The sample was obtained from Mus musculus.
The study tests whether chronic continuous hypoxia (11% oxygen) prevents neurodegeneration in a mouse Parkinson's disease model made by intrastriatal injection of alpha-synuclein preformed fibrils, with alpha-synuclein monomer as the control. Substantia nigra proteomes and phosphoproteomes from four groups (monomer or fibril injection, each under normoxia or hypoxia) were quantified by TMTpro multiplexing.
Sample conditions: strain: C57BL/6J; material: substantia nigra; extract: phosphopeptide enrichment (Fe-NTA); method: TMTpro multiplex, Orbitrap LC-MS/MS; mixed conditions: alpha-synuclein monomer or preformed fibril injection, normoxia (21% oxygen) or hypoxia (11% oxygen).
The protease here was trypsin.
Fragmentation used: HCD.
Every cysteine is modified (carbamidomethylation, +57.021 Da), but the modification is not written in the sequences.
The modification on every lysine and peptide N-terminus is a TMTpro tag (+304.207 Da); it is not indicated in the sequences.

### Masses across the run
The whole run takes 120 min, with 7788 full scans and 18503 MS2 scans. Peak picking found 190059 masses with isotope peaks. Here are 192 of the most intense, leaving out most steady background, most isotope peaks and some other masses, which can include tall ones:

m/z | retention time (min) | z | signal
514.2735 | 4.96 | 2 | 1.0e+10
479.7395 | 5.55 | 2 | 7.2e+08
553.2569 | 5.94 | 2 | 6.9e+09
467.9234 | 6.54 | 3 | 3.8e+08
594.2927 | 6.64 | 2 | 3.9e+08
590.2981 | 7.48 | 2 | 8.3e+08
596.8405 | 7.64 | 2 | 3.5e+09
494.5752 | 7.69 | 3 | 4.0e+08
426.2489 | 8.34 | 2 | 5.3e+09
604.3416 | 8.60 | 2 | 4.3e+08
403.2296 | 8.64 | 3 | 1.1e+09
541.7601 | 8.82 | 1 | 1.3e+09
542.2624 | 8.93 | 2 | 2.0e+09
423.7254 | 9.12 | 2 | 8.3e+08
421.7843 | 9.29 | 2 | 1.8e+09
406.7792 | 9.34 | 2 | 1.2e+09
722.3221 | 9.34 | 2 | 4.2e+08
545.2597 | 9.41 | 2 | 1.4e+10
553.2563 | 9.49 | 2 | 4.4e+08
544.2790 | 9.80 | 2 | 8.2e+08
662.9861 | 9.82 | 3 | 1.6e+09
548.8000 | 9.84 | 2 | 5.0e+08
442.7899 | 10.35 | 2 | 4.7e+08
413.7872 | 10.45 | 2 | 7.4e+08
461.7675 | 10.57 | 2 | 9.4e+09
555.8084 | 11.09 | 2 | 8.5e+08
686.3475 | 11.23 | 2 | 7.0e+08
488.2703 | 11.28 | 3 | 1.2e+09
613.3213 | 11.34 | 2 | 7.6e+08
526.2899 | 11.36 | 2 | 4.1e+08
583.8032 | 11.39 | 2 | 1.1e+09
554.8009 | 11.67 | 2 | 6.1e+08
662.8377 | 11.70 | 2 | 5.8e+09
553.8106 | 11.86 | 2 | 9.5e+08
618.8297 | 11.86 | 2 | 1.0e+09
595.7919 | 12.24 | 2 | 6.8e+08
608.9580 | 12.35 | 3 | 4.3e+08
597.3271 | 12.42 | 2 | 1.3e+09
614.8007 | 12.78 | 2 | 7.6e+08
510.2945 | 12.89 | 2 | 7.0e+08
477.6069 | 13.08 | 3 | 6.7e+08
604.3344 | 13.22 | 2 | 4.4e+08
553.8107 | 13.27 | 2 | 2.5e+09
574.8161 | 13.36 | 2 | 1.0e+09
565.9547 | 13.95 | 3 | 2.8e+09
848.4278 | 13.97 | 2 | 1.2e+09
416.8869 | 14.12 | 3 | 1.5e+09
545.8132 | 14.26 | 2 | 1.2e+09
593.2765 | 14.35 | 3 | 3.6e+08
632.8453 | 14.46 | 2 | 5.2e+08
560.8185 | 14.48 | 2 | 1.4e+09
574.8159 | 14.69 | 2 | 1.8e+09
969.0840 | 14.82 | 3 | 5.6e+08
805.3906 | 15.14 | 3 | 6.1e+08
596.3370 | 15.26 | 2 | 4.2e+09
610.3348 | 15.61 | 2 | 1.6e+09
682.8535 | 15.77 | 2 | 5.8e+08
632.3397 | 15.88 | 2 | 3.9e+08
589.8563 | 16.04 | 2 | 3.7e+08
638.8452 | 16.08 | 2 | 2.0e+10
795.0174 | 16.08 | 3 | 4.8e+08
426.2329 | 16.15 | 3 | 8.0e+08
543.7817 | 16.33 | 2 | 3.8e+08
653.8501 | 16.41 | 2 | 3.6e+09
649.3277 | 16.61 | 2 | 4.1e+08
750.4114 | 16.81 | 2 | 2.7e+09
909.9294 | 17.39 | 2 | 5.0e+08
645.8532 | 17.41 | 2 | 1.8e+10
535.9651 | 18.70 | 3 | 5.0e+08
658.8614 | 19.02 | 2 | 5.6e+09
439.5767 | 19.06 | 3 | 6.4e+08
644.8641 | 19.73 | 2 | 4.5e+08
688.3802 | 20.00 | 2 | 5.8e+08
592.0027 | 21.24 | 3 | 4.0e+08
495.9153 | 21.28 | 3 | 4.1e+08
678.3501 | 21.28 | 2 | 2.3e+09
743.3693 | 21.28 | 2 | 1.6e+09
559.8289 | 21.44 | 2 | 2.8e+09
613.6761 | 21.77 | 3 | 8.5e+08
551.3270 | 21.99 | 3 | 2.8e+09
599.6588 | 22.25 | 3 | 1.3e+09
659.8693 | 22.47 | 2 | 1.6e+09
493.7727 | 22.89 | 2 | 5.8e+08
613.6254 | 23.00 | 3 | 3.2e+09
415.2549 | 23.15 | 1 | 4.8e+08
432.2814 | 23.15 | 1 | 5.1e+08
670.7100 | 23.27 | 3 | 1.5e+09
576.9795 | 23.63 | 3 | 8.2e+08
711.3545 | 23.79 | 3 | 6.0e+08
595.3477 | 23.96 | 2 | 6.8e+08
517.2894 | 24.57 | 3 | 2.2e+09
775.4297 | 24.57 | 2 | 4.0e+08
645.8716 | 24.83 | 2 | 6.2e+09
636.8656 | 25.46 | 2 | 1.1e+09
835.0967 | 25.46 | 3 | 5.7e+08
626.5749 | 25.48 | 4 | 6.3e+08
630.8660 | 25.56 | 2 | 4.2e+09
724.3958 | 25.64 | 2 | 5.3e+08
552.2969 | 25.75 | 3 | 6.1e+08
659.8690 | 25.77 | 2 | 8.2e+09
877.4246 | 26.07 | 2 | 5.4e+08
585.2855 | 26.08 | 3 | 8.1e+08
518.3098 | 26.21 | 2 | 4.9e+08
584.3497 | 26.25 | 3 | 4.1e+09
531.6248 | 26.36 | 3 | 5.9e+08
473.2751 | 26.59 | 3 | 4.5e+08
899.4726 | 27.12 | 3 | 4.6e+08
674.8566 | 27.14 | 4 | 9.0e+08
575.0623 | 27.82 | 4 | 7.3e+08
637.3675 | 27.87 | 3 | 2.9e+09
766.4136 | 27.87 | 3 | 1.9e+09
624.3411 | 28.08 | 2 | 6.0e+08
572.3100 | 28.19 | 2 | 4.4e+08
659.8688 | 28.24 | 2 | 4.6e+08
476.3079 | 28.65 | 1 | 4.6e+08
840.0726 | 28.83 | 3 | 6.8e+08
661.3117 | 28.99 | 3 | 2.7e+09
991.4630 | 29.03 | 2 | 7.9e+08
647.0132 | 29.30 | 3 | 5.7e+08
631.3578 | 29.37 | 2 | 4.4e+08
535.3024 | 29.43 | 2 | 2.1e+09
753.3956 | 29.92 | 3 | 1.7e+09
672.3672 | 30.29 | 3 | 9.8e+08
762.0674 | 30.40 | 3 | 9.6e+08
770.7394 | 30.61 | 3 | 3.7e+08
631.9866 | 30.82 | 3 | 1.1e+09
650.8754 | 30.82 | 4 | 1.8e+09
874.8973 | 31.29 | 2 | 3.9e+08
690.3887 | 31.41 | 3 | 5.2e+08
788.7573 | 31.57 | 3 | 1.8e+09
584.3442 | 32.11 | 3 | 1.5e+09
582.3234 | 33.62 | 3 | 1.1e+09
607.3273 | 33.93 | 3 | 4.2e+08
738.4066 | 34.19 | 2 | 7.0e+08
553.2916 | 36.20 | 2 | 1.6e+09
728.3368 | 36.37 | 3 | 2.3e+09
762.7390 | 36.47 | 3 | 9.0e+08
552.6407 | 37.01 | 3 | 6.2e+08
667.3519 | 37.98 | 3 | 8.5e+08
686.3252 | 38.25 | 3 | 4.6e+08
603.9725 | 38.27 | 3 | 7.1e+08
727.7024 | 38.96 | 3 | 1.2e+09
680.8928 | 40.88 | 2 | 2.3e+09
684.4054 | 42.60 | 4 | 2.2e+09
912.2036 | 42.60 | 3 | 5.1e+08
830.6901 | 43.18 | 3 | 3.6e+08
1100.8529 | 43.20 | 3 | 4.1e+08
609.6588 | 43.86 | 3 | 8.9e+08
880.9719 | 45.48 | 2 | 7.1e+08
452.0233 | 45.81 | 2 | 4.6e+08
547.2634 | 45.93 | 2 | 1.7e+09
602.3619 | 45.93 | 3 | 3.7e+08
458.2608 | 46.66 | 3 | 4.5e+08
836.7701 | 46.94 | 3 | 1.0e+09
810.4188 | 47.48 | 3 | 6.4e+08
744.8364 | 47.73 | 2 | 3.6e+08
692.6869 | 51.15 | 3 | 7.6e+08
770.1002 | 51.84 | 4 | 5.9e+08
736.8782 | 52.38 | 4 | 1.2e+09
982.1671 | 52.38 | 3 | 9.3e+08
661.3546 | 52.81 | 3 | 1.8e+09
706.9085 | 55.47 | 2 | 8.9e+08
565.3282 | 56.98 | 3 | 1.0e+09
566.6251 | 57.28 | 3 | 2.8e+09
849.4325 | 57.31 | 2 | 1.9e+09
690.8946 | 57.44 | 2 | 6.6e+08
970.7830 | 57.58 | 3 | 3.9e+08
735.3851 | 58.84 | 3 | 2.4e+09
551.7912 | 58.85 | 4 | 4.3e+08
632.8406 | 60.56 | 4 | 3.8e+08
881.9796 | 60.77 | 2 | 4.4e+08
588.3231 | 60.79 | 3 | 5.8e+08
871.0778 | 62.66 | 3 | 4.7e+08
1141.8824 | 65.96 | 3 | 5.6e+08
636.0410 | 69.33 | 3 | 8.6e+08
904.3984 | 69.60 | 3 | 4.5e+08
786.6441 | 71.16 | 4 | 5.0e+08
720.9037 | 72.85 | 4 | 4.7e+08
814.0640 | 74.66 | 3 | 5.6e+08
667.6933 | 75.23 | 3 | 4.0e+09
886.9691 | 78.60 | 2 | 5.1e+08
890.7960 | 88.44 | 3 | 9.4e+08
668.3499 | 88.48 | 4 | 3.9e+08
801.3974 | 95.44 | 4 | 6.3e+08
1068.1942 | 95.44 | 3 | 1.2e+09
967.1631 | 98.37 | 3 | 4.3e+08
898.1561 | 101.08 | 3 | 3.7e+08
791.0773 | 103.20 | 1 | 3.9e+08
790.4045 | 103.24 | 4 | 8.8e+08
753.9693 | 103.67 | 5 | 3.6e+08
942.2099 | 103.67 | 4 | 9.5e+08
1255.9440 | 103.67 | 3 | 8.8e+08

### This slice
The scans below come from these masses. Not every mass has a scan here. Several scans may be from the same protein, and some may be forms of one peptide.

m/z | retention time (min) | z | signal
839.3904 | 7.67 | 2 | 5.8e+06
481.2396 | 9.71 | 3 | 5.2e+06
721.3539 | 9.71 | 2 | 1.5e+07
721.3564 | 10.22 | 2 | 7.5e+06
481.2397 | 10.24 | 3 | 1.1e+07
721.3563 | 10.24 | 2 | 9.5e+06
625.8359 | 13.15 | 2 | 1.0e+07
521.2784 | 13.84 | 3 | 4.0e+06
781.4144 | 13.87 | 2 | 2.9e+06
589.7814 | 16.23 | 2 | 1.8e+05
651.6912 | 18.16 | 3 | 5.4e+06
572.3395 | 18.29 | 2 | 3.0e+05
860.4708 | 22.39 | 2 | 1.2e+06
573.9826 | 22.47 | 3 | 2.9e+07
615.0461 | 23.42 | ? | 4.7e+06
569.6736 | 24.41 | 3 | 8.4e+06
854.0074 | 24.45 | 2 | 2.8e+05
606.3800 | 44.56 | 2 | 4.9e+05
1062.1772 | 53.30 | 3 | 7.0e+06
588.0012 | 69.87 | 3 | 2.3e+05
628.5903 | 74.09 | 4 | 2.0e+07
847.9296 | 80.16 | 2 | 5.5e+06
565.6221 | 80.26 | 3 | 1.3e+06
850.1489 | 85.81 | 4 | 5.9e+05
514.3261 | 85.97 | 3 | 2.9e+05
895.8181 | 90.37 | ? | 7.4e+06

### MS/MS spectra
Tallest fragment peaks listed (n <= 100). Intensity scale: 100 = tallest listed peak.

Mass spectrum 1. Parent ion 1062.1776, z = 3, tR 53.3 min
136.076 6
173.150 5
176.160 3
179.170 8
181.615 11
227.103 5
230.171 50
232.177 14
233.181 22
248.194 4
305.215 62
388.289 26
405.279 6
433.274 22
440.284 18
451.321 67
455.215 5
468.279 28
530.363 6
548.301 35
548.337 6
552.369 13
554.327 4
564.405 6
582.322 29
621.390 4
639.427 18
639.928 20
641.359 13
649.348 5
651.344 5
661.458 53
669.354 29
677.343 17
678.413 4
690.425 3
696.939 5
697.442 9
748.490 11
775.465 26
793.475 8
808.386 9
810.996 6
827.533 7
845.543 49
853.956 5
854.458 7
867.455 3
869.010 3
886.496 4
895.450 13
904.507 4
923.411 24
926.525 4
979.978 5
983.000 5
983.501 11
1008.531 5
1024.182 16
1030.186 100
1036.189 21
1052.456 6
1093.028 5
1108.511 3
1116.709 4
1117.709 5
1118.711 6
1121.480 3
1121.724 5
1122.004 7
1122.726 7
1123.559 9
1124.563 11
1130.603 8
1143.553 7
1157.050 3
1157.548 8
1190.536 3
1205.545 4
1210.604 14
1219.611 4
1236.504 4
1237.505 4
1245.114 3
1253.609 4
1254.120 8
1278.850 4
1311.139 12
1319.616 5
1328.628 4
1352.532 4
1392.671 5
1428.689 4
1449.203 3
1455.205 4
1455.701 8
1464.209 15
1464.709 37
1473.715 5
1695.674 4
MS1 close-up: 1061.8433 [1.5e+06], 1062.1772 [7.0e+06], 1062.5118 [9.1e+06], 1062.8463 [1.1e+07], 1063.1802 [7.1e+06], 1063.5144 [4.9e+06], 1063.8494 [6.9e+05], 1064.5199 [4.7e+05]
Marked peaks: 451.321 is y1, 564.405 is y2, 661.458 is y3, 748.490 is y4, 845.543 is y5, 639.427 is y6^2+, 696.939 is y7^2+, 810.996 is y9^2+, 433.274 is b1, 548.301 is b2, 677.343 is b3, 808.386 is b4, 923.411 is b5, 1052.456 is b6, 827.533 is y5-H2O, 1121.480 is b7-H3PO4, 1236.504 is b8-H3PO4, 405.279 is a1, 649.348 is a3, 305.215 is tag ion, 639.928 is y6^2+ isotope, 1237.505 is b8-H3PO4 isotope
Peptide candidates: {"QDEMDES[+79.9663]DDDLDDKPSPIK": "99%"}
Protein: Arf-GAP with SH3 domain, ANK repeat and PH domain-containing protein 1 (Asap1, Q9QWY8)

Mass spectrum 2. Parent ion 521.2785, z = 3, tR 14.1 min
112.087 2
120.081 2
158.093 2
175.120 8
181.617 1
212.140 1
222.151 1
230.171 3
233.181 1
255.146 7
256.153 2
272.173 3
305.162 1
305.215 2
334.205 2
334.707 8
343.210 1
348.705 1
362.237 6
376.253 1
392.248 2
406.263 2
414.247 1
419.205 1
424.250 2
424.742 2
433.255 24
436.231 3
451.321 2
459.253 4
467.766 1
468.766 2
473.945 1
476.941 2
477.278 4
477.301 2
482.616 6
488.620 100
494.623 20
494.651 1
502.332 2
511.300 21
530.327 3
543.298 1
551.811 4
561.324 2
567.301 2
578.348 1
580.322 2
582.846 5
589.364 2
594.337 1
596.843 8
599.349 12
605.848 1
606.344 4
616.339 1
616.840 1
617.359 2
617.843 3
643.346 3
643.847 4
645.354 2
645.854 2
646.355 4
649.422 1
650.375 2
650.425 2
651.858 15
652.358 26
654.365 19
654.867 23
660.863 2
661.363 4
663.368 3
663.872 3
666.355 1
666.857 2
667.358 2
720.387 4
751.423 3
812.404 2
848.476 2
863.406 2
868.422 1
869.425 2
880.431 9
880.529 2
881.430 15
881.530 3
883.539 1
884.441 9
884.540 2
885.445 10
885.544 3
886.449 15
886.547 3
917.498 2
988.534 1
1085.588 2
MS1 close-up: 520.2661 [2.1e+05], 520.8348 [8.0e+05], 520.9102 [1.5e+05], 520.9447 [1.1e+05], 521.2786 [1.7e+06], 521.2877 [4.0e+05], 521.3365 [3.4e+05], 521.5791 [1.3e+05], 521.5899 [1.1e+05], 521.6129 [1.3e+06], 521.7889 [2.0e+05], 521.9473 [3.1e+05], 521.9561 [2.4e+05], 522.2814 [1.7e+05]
Marked peaks: 175.120 is y1, 272.173 is y2, 343.210 is y3, 414.247 is y4, 511.300 is y5, 256.153 is y5^2+, 334.205 is y6^2+, 433.255 is y8^2+, 362.237 is b1, 530.327 is b3, 158.093 is y1-NH3, 255.146 is y2-NH3, 650.375 is y6-NH3, 751.423 is y7-NH3, 848.476 is y8-NH3, 424.250 is y8-H2O^2+, 424.742 is y8-NH3^2+, 467.766 is y9-H3PO4^2+, 551.811 is y11-H3PO4^2+, 599.349 is b4-H3PO4, 477.278 is b7-H3PO4^2+, 561.324 is b9-H3PO4^2+, 596.843 is b10-H3PO4^2+, 502.332 is a3, 488.620 is p-H3PO4^3+, 594.337 is internal-PTRPAA, 112.087 is imm R-NH3, 305.215 is tag ion
Peptide candidates: {"GPAS[+79.9663]PTRPAAPR": "99%"}
Protein: Isoform 6 of Dynamin-1 (Dnm1, P39053-6)

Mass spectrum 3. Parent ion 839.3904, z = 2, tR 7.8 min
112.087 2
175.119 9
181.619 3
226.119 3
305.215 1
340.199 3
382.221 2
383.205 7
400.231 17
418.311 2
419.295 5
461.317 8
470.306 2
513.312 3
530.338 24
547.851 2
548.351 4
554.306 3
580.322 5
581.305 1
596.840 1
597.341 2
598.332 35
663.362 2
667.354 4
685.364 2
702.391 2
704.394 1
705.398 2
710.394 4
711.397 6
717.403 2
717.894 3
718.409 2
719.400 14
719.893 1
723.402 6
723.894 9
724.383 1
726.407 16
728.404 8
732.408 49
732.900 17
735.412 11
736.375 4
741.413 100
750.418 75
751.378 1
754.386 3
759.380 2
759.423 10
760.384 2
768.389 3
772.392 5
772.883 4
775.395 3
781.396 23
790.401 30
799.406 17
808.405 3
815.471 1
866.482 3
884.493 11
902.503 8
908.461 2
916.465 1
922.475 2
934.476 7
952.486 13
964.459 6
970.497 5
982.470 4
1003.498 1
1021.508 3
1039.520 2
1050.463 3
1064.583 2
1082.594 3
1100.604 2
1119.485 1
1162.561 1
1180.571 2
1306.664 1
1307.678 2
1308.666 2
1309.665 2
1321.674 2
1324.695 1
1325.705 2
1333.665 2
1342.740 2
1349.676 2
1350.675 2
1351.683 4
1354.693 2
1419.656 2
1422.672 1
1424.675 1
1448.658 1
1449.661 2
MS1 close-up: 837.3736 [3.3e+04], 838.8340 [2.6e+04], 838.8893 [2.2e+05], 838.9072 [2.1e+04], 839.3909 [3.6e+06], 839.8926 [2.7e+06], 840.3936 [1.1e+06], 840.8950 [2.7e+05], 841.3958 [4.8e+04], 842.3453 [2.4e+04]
Marked peaks: 175.119 is y1, 400.231 is y3, 598.332 is y5, 1050.463 is y9, 461.317 is b1, 382.221 is y3-H2O, 383.205 is y3-NH3, 580.322 is y5-H2O, 581.305 is y5-NH3, 667.354 is y6-H3PO4, 754.386 is y7-H3PO4, 952.486 is y9-H3PO4, 1119.485 is y10-H3PO4, 530.338 is b2-H3PO4, 808.405 is b4-H2O, 815.471 is b5-H3PO4, 982.470 is b6-H3PO4, 1180.571 is b8-H3PO4, 790.401 is p-H3PO4^2+, 112.087 is imm R-NH3, 305.215 is tag ion
Peptide candidates: {"RS[+79.9663]PTSS[+79.9663]PTPQR": "80%", "RS[+79.9663]PT[+79.9663]SSPTPQR": "10%", "RS[+79.9663]PTSSPT[+79.9663]PQR": "5%"}
Protein: Isoform 6 of Dynamin-1 (Dnm1, P39053-6) (or a close relative)

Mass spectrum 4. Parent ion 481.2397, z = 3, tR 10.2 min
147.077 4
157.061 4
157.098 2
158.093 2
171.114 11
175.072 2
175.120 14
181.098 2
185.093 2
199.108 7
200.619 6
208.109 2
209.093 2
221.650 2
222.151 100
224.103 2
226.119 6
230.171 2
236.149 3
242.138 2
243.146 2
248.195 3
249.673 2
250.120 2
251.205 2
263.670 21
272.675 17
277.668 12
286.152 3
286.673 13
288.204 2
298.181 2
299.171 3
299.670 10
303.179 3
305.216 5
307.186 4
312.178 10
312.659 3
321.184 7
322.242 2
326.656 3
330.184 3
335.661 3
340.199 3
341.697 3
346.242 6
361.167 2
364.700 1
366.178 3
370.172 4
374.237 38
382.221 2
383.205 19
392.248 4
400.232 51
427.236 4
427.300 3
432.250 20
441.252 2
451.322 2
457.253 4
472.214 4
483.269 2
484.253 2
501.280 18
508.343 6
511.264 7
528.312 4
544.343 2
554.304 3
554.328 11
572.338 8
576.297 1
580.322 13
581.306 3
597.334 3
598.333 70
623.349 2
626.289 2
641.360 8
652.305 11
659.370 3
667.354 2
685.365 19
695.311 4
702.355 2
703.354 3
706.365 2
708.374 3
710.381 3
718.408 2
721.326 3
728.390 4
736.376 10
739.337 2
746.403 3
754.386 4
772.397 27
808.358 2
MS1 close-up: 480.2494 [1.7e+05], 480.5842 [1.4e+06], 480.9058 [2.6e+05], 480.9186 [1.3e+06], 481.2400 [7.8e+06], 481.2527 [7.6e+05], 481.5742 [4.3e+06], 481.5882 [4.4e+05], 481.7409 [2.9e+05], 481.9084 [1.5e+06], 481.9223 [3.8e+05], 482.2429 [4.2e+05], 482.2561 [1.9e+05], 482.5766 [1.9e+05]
Marked peaks: 175.120 is y1, 303.179 is y2, 400.232 is y3, 200.619 is y3^2+, 501.280 is y4, 598.333 is y5, 299.670 is y5^2+, 685.365 is y6, 772.397 is y7, 472.214 is b1, 158.093 is y1-NH3, 286.152 is y2-NH3, 382.221 is y3-H2O, 383.205 is y3-NH3, 483.269 is y4-H2O, 484.253 is y4-NH3, 242.138 is y4-H2O^2+, 580.322 is y5-H2O, 581.306 is y5-NH3, 667.354 is y6-H2O, 754.386 is y7-H2O, 572.338 is b3-H3PO4, 652.305 is b3-H2O, 659.370 is b4-H3PO4, 739.337 is b4-H2O, 746.403 is b5-H3PO4, 305.216 is tag ion
Peptide candidates: {"S[+79.9663]PTSSPTPQR": "99%"}
Protein: Isoform 6 of Dynamin-1 (Dnm1, P39053-6) (or a close relative)

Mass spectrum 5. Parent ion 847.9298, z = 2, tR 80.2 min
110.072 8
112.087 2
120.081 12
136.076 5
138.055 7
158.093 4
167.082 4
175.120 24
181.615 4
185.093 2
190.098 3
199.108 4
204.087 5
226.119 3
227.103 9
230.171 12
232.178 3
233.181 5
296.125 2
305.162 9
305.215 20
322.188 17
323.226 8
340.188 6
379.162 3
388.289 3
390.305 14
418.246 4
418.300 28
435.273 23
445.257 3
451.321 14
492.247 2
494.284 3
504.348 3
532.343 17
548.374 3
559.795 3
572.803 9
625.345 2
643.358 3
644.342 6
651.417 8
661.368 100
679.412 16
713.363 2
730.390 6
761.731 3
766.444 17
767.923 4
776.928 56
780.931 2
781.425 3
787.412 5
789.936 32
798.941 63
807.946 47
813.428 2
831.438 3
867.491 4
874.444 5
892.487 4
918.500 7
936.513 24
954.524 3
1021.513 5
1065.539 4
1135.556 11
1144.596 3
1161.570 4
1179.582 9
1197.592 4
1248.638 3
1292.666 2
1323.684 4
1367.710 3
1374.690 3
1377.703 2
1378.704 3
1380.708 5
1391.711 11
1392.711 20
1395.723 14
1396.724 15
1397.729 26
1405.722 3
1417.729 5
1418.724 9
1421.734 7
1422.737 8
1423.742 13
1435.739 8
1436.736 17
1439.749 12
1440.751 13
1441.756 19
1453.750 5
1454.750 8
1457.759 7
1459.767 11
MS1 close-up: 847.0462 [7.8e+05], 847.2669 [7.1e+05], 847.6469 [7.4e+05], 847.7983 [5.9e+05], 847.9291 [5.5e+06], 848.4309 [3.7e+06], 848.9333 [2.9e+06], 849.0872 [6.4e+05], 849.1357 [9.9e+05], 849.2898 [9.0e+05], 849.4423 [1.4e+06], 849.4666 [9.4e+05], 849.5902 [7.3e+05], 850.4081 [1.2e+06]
Marked peaks: 175.120 is y1, 322.188 is y2, 435.273 is y3, 661.368 is y5, 418.300 is b1, 532.343 is b2, 679.412 is b3, 766.444 is b4, 867.491 is b5, 158.093 is y1-NH3, 305.162 is y2-NH3, 418.246 is y3-NH3, 643.358 is y5-H2O, 644.342 is y5-NH3, 730.390 is y6-H3PO4, 831.438 is y7-H3PO4, 1065.539 is y9-H3PO4, 1179.582 is y10-H3PO4, 936.513 is b6-H3PO4, 390.305 is a1, 504.348 is a2, 651.417 is a3, 798.941 is p-H3PO4^2+, 199.108 is internal-PE-CO, 227.103 is internal-PE, 340.188 is internal-PEI, 112.087 is imm R-NH3, 120.081 is imm F, 305.215 is tag ion
Peptide candidates: {"LNFSTS[+79.9663]PEIFR": "99%"}
Protein: La-related protein 6 (Larp6, Q8BN59)

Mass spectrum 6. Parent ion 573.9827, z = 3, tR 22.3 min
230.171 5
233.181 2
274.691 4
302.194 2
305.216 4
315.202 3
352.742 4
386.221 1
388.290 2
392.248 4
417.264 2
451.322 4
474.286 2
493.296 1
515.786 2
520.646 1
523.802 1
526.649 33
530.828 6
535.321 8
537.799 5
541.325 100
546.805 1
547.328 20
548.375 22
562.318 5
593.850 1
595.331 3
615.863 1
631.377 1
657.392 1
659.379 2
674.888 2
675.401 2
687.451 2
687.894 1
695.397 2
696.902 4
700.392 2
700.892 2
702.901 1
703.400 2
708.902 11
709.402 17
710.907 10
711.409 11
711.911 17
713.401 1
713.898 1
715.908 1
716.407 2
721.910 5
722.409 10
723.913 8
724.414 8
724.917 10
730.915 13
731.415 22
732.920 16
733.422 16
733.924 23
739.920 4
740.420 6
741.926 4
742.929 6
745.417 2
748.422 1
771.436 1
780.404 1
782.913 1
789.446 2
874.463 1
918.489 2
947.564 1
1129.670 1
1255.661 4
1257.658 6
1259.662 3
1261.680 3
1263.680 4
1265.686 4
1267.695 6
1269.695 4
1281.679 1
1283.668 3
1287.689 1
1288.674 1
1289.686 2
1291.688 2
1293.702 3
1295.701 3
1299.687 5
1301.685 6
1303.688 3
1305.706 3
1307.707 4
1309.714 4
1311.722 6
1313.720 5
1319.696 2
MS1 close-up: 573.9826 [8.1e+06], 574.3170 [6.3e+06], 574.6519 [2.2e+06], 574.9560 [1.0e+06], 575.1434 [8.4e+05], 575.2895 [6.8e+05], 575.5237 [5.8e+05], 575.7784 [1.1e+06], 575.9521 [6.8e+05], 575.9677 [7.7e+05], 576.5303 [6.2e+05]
Marked peaks: 451.322 is y1, 548.375 is y2, 274.691 is y2^2+, 352.742 is y3^2+, 417.264 is y4^2+, 947.564 is y5, 474.286 is y5^2+, 530.828 is y6^2+, 392.248 is b1, 493.296 is b2, 687.451 is y3-NH3, 1129.670 is y7-H3PO4, 615.863 is y8-H3PO4^2+, 562.318 is b3-H3PO4, 675.401 is b4-H3PO4, 789.446 is b5-H3PO4, 918.489 is b6-H3PO4, 537.799 is b7-H3PO4^2+, 541.325 is p-H3PO4^3+, 305.216 is tag ion
Peptide candidates: {"STS[+79.9663]LNERPK": "98%"}
Protein: Tuberin (Tsc2, Q61037)

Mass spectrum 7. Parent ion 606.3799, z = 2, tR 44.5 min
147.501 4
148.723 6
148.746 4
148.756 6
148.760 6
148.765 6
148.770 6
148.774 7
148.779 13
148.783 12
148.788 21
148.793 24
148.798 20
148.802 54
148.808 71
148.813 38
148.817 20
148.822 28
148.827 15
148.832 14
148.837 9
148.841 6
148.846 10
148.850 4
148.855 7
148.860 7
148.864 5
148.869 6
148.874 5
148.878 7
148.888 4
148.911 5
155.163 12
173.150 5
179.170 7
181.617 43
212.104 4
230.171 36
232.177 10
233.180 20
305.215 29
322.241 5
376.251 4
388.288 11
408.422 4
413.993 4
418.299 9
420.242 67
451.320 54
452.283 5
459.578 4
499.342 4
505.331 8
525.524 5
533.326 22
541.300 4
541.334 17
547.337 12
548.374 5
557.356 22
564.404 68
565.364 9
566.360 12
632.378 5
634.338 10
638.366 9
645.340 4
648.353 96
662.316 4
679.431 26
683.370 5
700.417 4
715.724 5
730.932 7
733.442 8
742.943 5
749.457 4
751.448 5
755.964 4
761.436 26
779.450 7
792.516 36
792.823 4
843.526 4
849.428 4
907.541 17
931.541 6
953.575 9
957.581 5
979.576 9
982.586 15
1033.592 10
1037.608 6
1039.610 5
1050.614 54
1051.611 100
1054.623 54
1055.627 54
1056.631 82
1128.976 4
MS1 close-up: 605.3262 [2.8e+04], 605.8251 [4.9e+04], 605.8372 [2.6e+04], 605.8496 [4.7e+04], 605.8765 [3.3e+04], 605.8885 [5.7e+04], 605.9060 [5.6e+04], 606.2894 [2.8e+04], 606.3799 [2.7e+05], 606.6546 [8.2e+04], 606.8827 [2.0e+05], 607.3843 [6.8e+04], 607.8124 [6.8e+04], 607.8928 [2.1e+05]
Marked peaks: nothing assigned
Peptide candidates: unassigned

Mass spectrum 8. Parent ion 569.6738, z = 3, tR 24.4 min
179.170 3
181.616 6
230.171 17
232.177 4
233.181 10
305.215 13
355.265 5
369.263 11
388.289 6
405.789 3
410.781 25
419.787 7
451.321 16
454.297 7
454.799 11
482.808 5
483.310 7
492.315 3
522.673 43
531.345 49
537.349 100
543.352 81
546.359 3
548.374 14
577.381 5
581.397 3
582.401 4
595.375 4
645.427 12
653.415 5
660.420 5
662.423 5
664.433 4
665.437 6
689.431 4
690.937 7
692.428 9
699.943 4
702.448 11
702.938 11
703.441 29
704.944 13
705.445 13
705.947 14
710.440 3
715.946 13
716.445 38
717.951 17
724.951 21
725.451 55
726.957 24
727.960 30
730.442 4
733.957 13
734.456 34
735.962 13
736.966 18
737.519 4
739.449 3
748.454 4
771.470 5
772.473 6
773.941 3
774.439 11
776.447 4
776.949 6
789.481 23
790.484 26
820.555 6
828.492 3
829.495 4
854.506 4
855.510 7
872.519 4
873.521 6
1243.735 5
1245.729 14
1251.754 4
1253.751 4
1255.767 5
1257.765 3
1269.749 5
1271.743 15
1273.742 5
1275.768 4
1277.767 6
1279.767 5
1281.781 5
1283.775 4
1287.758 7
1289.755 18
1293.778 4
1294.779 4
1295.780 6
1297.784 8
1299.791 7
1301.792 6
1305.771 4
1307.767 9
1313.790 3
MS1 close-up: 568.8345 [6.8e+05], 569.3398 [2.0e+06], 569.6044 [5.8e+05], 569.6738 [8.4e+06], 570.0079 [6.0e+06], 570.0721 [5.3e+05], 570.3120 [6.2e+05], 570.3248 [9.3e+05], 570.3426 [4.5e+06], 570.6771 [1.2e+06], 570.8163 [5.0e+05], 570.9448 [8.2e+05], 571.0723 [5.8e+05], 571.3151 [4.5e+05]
Marked peaks: 451.321 is y1, 548.374 is y2, 645.427 is y3, 702.448 is y4, 789.481 is y5, 737.519 is b1, 369.263 is b1^2+, 531.345 is y2-NH3, 771.470 is y5-H2O, 872.519 is y6-H3PO4, 820.555 is b2-H3PO4, 410.781 is b2-H3PO4^2+, 454.297 is b3-H3PO4^2+, 482.808 is b4-H3PO4^2+, 305.215 is tag ion
Peptide candidates: {"KT[+79.9663]SGPPK": "95%"}
Protein: Cysteine-rich protein 2 (Crip2, Q9DCT8)

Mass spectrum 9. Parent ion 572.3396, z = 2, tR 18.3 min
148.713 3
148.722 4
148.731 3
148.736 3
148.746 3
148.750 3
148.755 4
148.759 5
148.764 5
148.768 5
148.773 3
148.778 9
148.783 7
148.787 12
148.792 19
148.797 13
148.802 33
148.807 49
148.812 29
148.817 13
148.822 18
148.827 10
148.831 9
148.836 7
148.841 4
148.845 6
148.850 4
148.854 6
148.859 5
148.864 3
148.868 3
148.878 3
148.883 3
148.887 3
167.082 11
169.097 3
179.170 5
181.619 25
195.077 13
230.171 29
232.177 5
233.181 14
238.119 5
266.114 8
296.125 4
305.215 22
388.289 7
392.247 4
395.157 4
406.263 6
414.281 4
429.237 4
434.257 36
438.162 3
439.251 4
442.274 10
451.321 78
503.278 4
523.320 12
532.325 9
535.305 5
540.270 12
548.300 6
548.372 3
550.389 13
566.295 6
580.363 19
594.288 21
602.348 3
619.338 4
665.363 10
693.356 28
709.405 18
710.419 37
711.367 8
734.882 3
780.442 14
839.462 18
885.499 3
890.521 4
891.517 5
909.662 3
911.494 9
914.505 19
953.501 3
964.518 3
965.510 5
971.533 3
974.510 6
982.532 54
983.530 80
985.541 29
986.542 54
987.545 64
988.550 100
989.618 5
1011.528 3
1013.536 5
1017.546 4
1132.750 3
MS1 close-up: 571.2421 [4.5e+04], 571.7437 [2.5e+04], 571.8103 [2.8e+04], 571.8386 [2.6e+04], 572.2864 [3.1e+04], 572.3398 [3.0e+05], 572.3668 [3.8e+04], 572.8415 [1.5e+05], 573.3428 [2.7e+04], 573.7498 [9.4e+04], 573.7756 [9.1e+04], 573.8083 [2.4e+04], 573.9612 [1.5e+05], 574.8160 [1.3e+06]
Marked peaks: 710.419 is y6, 434.257 is b1, 406.263 is a1, 305.215 is tag ion
Peptide candidates: {"ELPPDIR": "60%"}
Protein: La-related protein 6 (Larp6, Q8BN59), if the peptide is right

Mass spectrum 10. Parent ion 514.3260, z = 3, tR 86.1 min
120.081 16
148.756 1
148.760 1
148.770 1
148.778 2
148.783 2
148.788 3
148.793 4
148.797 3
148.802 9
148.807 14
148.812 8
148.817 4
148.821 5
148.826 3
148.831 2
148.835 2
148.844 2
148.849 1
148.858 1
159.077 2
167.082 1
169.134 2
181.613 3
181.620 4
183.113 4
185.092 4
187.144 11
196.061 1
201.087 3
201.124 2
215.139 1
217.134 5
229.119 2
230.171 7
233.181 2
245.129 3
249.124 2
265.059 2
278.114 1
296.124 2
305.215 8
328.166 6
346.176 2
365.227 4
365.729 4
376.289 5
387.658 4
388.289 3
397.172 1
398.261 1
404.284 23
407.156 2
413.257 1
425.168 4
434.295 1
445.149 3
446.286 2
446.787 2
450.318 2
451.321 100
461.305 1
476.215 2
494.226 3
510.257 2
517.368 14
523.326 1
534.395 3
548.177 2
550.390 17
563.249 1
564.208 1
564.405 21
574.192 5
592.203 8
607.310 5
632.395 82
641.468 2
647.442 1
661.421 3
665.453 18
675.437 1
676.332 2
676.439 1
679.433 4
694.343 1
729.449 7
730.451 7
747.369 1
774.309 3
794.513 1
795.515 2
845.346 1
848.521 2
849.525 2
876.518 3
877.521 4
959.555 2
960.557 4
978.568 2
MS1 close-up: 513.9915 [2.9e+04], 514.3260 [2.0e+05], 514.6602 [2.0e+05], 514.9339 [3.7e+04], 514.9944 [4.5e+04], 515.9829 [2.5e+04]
Marked peaks: 451.321 is y1, 564.405 is y2, 665.453 is y3, 404.284 is b1, 517.368 is b2, 632.395 is b3, 729.449 is b4, 876.518 is b5, 434.295 is y1-NH3, 647.442 is y3-H2O, 794.513 is y4-H2O, 446.286 is y5-H2O^2+, 959.555 is b6-H2O, 376.289 is a1, 848.521 is a5, 187.144 is internal-TI-CO, 201.124 is internal-LD-CO, 215.139 is internal-TI, 217.134 is internal-PF-CO, 229.119 is internal-LD, 245.129 is internal-PF, 249.124 is internal-FT, 328.166 is internal-PFT-H2O, 346.176 is internal-PFT, 120.081 is imm F, 305.215 is tag ion, 446.787 is y5-H2O^2+ isotope, 849.525 is a5 isotope
Peptide candidates: {"VLDPFTIK": "90%"}

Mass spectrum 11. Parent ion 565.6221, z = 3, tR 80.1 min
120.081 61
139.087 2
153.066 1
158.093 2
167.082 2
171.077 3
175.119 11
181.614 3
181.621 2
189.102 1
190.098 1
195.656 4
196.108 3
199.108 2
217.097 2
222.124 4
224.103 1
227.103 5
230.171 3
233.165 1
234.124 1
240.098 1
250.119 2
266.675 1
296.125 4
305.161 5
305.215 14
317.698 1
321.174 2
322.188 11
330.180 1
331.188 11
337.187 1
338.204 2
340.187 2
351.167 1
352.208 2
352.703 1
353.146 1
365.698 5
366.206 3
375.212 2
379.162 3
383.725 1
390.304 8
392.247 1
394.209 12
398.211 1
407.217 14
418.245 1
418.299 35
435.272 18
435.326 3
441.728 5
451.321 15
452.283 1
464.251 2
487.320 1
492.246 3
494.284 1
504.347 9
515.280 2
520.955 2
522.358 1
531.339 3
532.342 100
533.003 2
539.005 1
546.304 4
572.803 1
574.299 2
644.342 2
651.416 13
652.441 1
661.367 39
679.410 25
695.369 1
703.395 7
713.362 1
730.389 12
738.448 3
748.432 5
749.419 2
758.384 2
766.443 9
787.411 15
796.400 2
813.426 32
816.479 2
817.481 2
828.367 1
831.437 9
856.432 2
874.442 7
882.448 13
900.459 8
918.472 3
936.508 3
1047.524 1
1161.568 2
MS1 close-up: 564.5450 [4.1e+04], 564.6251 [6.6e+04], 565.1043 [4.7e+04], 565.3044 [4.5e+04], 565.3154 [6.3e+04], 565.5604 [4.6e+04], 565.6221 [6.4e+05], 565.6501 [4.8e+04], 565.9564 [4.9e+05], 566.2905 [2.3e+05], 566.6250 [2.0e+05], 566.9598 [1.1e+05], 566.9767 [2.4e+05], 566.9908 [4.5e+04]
Same neutral mass as scan 5, in a different charge state and at about the same time. The peaks in common include that scan's b1, b2, b3, b4, y1, y2, y3 and y5.
Marked peaks: 175.119 is y1, 322.188 is y2, 435.272 is y3, 661.367 is y5, 331.188 is y5^2+, 828.367 is y6, 418.299 is b1, 532.342 is b2, 679.410 is b3, 766.443 is b4, 158.093 is y1-NH3, 305.161 is y2-NH3, 418.245 is y3-NH3, 546.304 is y4-H2O, 644.342 is y5-NH3, 730.389 is y6-H3PO4, 365.698 is y6-H3PO4^2+, 831.437 is y7-H3PO4, 918.472 is y8-H3PO4, 748.432 is b4-H2O, 749.419 is b4-NH3, 936.508 is b6-H3PO4, 390.304 is a1, 504.347 is a2, 651.416 is a3, 738.448 is a4, 199.108 is internal-PE-CO, 227.103 is internal-PE, 340.187 is internal-PEI, 120.081 is imm F, 305.215 is tag ion
Peptide candidates: {"LNFSTS[+79.9663]PEIFR": "99%"}
Protein: La-related protein 6 (Larp6, Q8BN59)

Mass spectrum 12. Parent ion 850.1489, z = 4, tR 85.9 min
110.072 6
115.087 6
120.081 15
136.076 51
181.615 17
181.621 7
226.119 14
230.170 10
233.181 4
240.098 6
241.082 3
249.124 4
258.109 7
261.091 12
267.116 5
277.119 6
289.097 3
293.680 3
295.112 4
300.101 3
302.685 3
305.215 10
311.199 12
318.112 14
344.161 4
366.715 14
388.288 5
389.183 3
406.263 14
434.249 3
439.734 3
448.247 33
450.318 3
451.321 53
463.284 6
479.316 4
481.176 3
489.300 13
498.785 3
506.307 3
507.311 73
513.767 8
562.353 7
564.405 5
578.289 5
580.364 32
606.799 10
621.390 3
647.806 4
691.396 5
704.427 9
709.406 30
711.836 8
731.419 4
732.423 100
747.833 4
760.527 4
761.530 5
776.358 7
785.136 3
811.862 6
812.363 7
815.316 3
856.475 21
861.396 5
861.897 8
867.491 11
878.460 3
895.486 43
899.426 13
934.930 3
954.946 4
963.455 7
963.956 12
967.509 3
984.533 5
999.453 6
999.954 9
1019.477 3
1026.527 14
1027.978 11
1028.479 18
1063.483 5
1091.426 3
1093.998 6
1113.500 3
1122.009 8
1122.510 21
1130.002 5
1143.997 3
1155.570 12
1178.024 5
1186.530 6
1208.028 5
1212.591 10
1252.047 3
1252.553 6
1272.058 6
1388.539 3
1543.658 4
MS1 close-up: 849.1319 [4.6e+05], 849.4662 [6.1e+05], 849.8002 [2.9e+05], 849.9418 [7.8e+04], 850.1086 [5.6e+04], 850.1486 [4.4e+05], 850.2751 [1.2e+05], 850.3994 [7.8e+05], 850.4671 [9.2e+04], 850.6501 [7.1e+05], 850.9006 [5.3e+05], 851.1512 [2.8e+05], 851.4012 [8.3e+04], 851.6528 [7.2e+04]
Marked peaks: nothing assigned
Peptide candidates: not identified

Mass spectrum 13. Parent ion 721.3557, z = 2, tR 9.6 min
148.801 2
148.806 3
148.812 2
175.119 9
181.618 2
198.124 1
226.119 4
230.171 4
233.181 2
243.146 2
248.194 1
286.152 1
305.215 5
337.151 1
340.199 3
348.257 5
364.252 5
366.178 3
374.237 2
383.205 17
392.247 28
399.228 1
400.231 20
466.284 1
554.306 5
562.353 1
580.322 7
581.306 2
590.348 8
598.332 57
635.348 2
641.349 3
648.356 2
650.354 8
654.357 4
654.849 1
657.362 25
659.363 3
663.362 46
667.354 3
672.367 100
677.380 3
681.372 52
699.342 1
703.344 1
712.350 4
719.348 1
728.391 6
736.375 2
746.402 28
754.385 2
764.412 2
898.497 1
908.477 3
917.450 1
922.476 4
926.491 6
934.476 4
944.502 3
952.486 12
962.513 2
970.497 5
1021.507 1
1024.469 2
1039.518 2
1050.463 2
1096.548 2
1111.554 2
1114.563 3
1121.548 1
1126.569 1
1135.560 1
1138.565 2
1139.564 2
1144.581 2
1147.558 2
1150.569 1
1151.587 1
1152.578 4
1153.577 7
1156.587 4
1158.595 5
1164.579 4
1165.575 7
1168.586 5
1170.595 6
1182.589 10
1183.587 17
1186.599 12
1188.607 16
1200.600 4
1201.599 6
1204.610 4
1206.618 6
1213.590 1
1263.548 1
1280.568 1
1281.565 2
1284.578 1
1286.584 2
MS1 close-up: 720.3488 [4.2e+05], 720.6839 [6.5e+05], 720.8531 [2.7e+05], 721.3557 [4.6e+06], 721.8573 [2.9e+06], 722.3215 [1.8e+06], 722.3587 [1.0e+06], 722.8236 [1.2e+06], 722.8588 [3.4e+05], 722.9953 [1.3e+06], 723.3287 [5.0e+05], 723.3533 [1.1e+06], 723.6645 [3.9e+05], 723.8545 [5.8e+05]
Same neutral mass as scan 4, at another charge. A modification may sit on another residue here, which would move the fragments between the two sites. The peaks in common include scan 4's y1, y3 and y5.
Marked peaks: 175.119 is y1, 400.231 is y3, 598.332 is y5, 1050.463 is y9, 392.247 is b1, 590.348 is b3, 677.380 is b4, 286.152 is y2-NH3, 383.205 is y3-NH3, 580.322 is y5-H2O, 581.306 is y5-NH3, 667.354 is y6-H3PO4, 754.385 is y7-H3PO4, 952.486 is y9-H3PO4, 746.402 is b5-H3PO4, 944.502 is b7-H3PO4, 1024.469 is b7-H2O, 364.252 is a1, 562.353 is a3, 672.367 is p-H3PO4^2+, 712.350 is p-H2O^2+, 198.124 is internal-PQ-CO, 226.119 is internal-PQ, 305.215 is tag ion
Peptide candidates: {"SPTSS[+79.9663]PTPQR": "99%"}
Protein: Isoform 6 of Dynamin-1 (Dnm1, P39053-6) (or a close relative)

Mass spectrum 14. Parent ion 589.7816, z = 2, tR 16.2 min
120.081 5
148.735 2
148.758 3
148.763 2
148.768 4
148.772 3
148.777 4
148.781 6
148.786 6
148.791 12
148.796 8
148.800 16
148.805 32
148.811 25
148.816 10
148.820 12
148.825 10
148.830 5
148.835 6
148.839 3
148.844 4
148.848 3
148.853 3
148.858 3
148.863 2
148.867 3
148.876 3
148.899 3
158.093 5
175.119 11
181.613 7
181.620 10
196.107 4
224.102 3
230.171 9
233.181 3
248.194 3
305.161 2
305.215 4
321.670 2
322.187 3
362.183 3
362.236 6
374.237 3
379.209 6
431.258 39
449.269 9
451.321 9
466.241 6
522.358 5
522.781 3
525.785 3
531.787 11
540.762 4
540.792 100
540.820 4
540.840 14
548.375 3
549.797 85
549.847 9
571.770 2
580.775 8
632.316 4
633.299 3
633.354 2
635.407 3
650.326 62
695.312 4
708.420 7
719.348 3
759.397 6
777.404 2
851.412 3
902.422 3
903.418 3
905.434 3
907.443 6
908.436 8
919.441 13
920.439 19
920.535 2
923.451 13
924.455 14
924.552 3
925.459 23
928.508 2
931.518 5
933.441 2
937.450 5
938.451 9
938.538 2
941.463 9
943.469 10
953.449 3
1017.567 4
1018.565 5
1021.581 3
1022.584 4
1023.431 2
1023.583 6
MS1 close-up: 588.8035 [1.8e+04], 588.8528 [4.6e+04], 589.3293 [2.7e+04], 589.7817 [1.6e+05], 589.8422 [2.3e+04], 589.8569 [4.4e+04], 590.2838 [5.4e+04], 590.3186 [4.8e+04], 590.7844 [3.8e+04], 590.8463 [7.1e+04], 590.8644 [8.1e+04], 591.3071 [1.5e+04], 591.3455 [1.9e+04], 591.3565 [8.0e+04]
Marked peaks: 175.119 is y1, 650.326 is y5, 362.236 is b1, 158.093 is y1-NH3, 632.316 is y5-H2O, 633.299 is y5-NH3, 719.348 is y6-H3PO4, 431.258 is b2-H3PO4, 540.792 is p-H3PO4^2+, 580.775 is p-H2O^2+, 120.081 is imm F, 305.215 is tag ion
Peptide candidates: {"GS[+79.9663]FEAQR": "80%"}
Protein: LIM domain-containing protein ajuba (Ajuba, Q91XC0), if the peptide is right

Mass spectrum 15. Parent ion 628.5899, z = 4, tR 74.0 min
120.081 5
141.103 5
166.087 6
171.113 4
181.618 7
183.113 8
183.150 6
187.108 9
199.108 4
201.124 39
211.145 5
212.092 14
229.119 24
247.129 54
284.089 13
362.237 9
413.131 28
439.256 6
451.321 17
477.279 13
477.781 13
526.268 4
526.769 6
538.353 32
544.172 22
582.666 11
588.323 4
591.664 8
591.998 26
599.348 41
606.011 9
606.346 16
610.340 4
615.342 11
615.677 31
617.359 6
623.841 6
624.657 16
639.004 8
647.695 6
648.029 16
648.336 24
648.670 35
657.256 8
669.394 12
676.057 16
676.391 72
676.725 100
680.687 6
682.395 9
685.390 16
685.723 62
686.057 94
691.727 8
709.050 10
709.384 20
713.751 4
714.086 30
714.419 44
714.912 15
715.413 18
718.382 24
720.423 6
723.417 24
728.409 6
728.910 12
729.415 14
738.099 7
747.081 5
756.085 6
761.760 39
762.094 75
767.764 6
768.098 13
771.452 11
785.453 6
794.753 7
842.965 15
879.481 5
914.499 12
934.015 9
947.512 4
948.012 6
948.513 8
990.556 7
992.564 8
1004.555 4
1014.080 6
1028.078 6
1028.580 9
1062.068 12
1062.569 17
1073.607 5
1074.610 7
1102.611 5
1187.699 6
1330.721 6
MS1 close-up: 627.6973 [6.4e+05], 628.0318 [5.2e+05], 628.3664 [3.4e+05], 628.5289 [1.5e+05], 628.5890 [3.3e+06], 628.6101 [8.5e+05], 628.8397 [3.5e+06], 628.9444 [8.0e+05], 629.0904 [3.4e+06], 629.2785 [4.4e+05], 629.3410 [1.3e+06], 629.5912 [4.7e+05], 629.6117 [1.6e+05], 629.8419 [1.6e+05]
Marked peaks: 247.129 is y2, 682.395 is y13^2+, 362.237 is b1, 526.268 is b7^2+, 229.119 is y2-H2O, 599.348 is b4-H3PO4, 477.279 is b7-H3PO4^2+, 723.417 is b12-H3PO4^2+, 477.781 is b7-H3PO4^2+ isotope
Peptide candidates: {"GPAS[+79.9663]PTRPAAPRPTEAPLLDL": "70%", "GPASPT[+79.9663]RPAAPRPTEAPLLDL": "20%"}
Protein: Isoform 6 of Dynamin-1 (Dnm1, P39053-6)

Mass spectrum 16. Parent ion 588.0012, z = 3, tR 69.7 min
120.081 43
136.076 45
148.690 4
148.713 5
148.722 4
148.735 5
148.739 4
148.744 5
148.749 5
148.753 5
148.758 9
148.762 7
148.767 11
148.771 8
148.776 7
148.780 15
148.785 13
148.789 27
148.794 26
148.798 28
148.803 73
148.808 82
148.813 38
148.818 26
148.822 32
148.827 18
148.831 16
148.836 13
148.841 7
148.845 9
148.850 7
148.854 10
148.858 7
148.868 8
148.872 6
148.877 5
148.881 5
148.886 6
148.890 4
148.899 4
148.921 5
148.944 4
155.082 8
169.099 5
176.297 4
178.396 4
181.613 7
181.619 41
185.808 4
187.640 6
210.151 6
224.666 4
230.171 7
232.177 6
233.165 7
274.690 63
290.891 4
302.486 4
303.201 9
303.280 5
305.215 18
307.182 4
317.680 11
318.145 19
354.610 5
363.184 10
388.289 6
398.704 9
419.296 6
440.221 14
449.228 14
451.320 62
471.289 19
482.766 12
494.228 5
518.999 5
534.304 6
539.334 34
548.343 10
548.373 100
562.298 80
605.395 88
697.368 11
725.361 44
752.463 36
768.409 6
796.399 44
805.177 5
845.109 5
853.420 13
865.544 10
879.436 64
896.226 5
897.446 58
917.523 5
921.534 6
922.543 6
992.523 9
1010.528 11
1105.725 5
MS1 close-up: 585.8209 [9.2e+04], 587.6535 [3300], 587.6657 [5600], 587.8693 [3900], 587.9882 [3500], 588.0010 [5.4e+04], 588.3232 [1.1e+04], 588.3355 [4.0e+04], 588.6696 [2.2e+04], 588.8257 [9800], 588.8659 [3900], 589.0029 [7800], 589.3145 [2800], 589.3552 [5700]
Marked peaks: 451.320 is y1, 548.373 is y2, 274.690 is y2^2+, 605.395 is y3, 303.201 is y3^2+, 752.463 is y4, 865.544 is y5, 562.298 is b2, 725.361 is b3, 796.399 is b4, 897.446 is b5, 1010.528 is b6, 879.436 is b5-H2O, 992.523 is b6-H2O, 534.304 is a2, 697.368 is a3, 768.409 is a4, 155.082 is internal-GP, 120.081 is imm F, 136.076 is imm Y, 305.215 is tag ion
Peptide candidates: {"PCYATLFGPK": "99%"}
Protein: Cysteine-rich protein 2 (Crip2, Q9DCT8)

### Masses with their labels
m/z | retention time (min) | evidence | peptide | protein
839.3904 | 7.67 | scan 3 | RS[+79.9663]PTSS[+79.9663]PTPQR (site uncertain) | Dnm1 (or a close relative)
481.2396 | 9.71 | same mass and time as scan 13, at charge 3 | SPTSS[+79.9663]PTPQR | Dnm1 (or a close relative)
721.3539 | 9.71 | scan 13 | SPTSS[+79.9663]PTPQR | Dnm1 (or a close relative)
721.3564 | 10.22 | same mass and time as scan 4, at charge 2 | S[+79.9663]PTSSPTPQR | Dnm1 (or a close relative)
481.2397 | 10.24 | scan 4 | S[+79.9663]PTSSPTPQR | Dnm1 (or a close relative)
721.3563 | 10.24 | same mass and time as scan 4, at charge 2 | S[+79.9663]PTSSPTPQR | Dnm1 (or a close relative)
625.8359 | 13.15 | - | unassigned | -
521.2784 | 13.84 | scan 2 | GPAS[+79.9663]PTRPAAPR | Dnm1
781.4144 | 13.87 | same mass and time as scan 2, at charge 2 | GPAS[+79.9663]PTRPAAPR | Dnm1
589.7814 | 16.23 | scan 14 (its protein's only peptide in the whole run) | GS[+79.9663]FEAQR (uncertain) | Ajuba, if the peptide is right (rests on one peptide)
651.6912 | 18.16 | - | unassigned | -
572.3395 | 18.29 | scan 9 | ELPPDIR (uncertain) | Larp6, if the peptide is right
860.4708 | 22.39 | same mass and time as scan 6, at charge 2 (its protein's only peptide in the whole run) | STS[+79.9663]LNERPK | Tsc2 (rests on one peptide)
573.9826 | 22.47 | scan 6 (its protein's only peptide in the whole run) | STS[+79.9663]LNERPK | Tsc2 (rests on one peptide)
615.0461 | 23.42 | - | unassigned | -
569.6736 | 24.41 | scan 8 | KT[+79.9663]SGPPK | Crip2
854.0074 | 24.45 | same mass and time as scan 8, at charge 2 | KT[+79.9663]SGPPK | Crip2
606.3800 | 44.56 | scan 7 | unassigned | -
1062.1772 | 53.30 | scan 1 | QDEMDES[+79.9663]DDDLDDKPSPIK | Asap1
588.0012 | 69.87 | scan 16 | PCYATLFGPK | Crip2
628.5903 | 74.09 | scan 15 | GPAS[+79.9663]PTRPAAPRPTEAPLLDL (site uncertain) | Dnm1
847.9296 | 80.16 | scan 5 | LNFSTS[+79.9663]PEIFR | Larp6
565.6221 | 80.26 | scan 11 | LNFSTS[+79.9663]PEIFR | Larp6
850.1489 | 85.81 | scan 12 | unassigned | -
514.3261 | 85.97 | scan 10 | VLDPFTIK | -
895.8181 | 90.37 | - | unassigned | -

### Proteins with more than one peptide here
- Scans 2, 3, 4, 13 and 15: 4 peptides of Isoform 6 of Dynamin-1 (Dnm1, P39053-6). These scans cover residues 769-779 and 844-864 of its 864 residues. 2 of the peptides could also come from a close relative.
- Scans 8 and 16: 2 peptides of Cysteine-rich protein 2 (Crip2, Q9DCT8). These scans cover residues 56-65 and 102-108 of its 208 residues.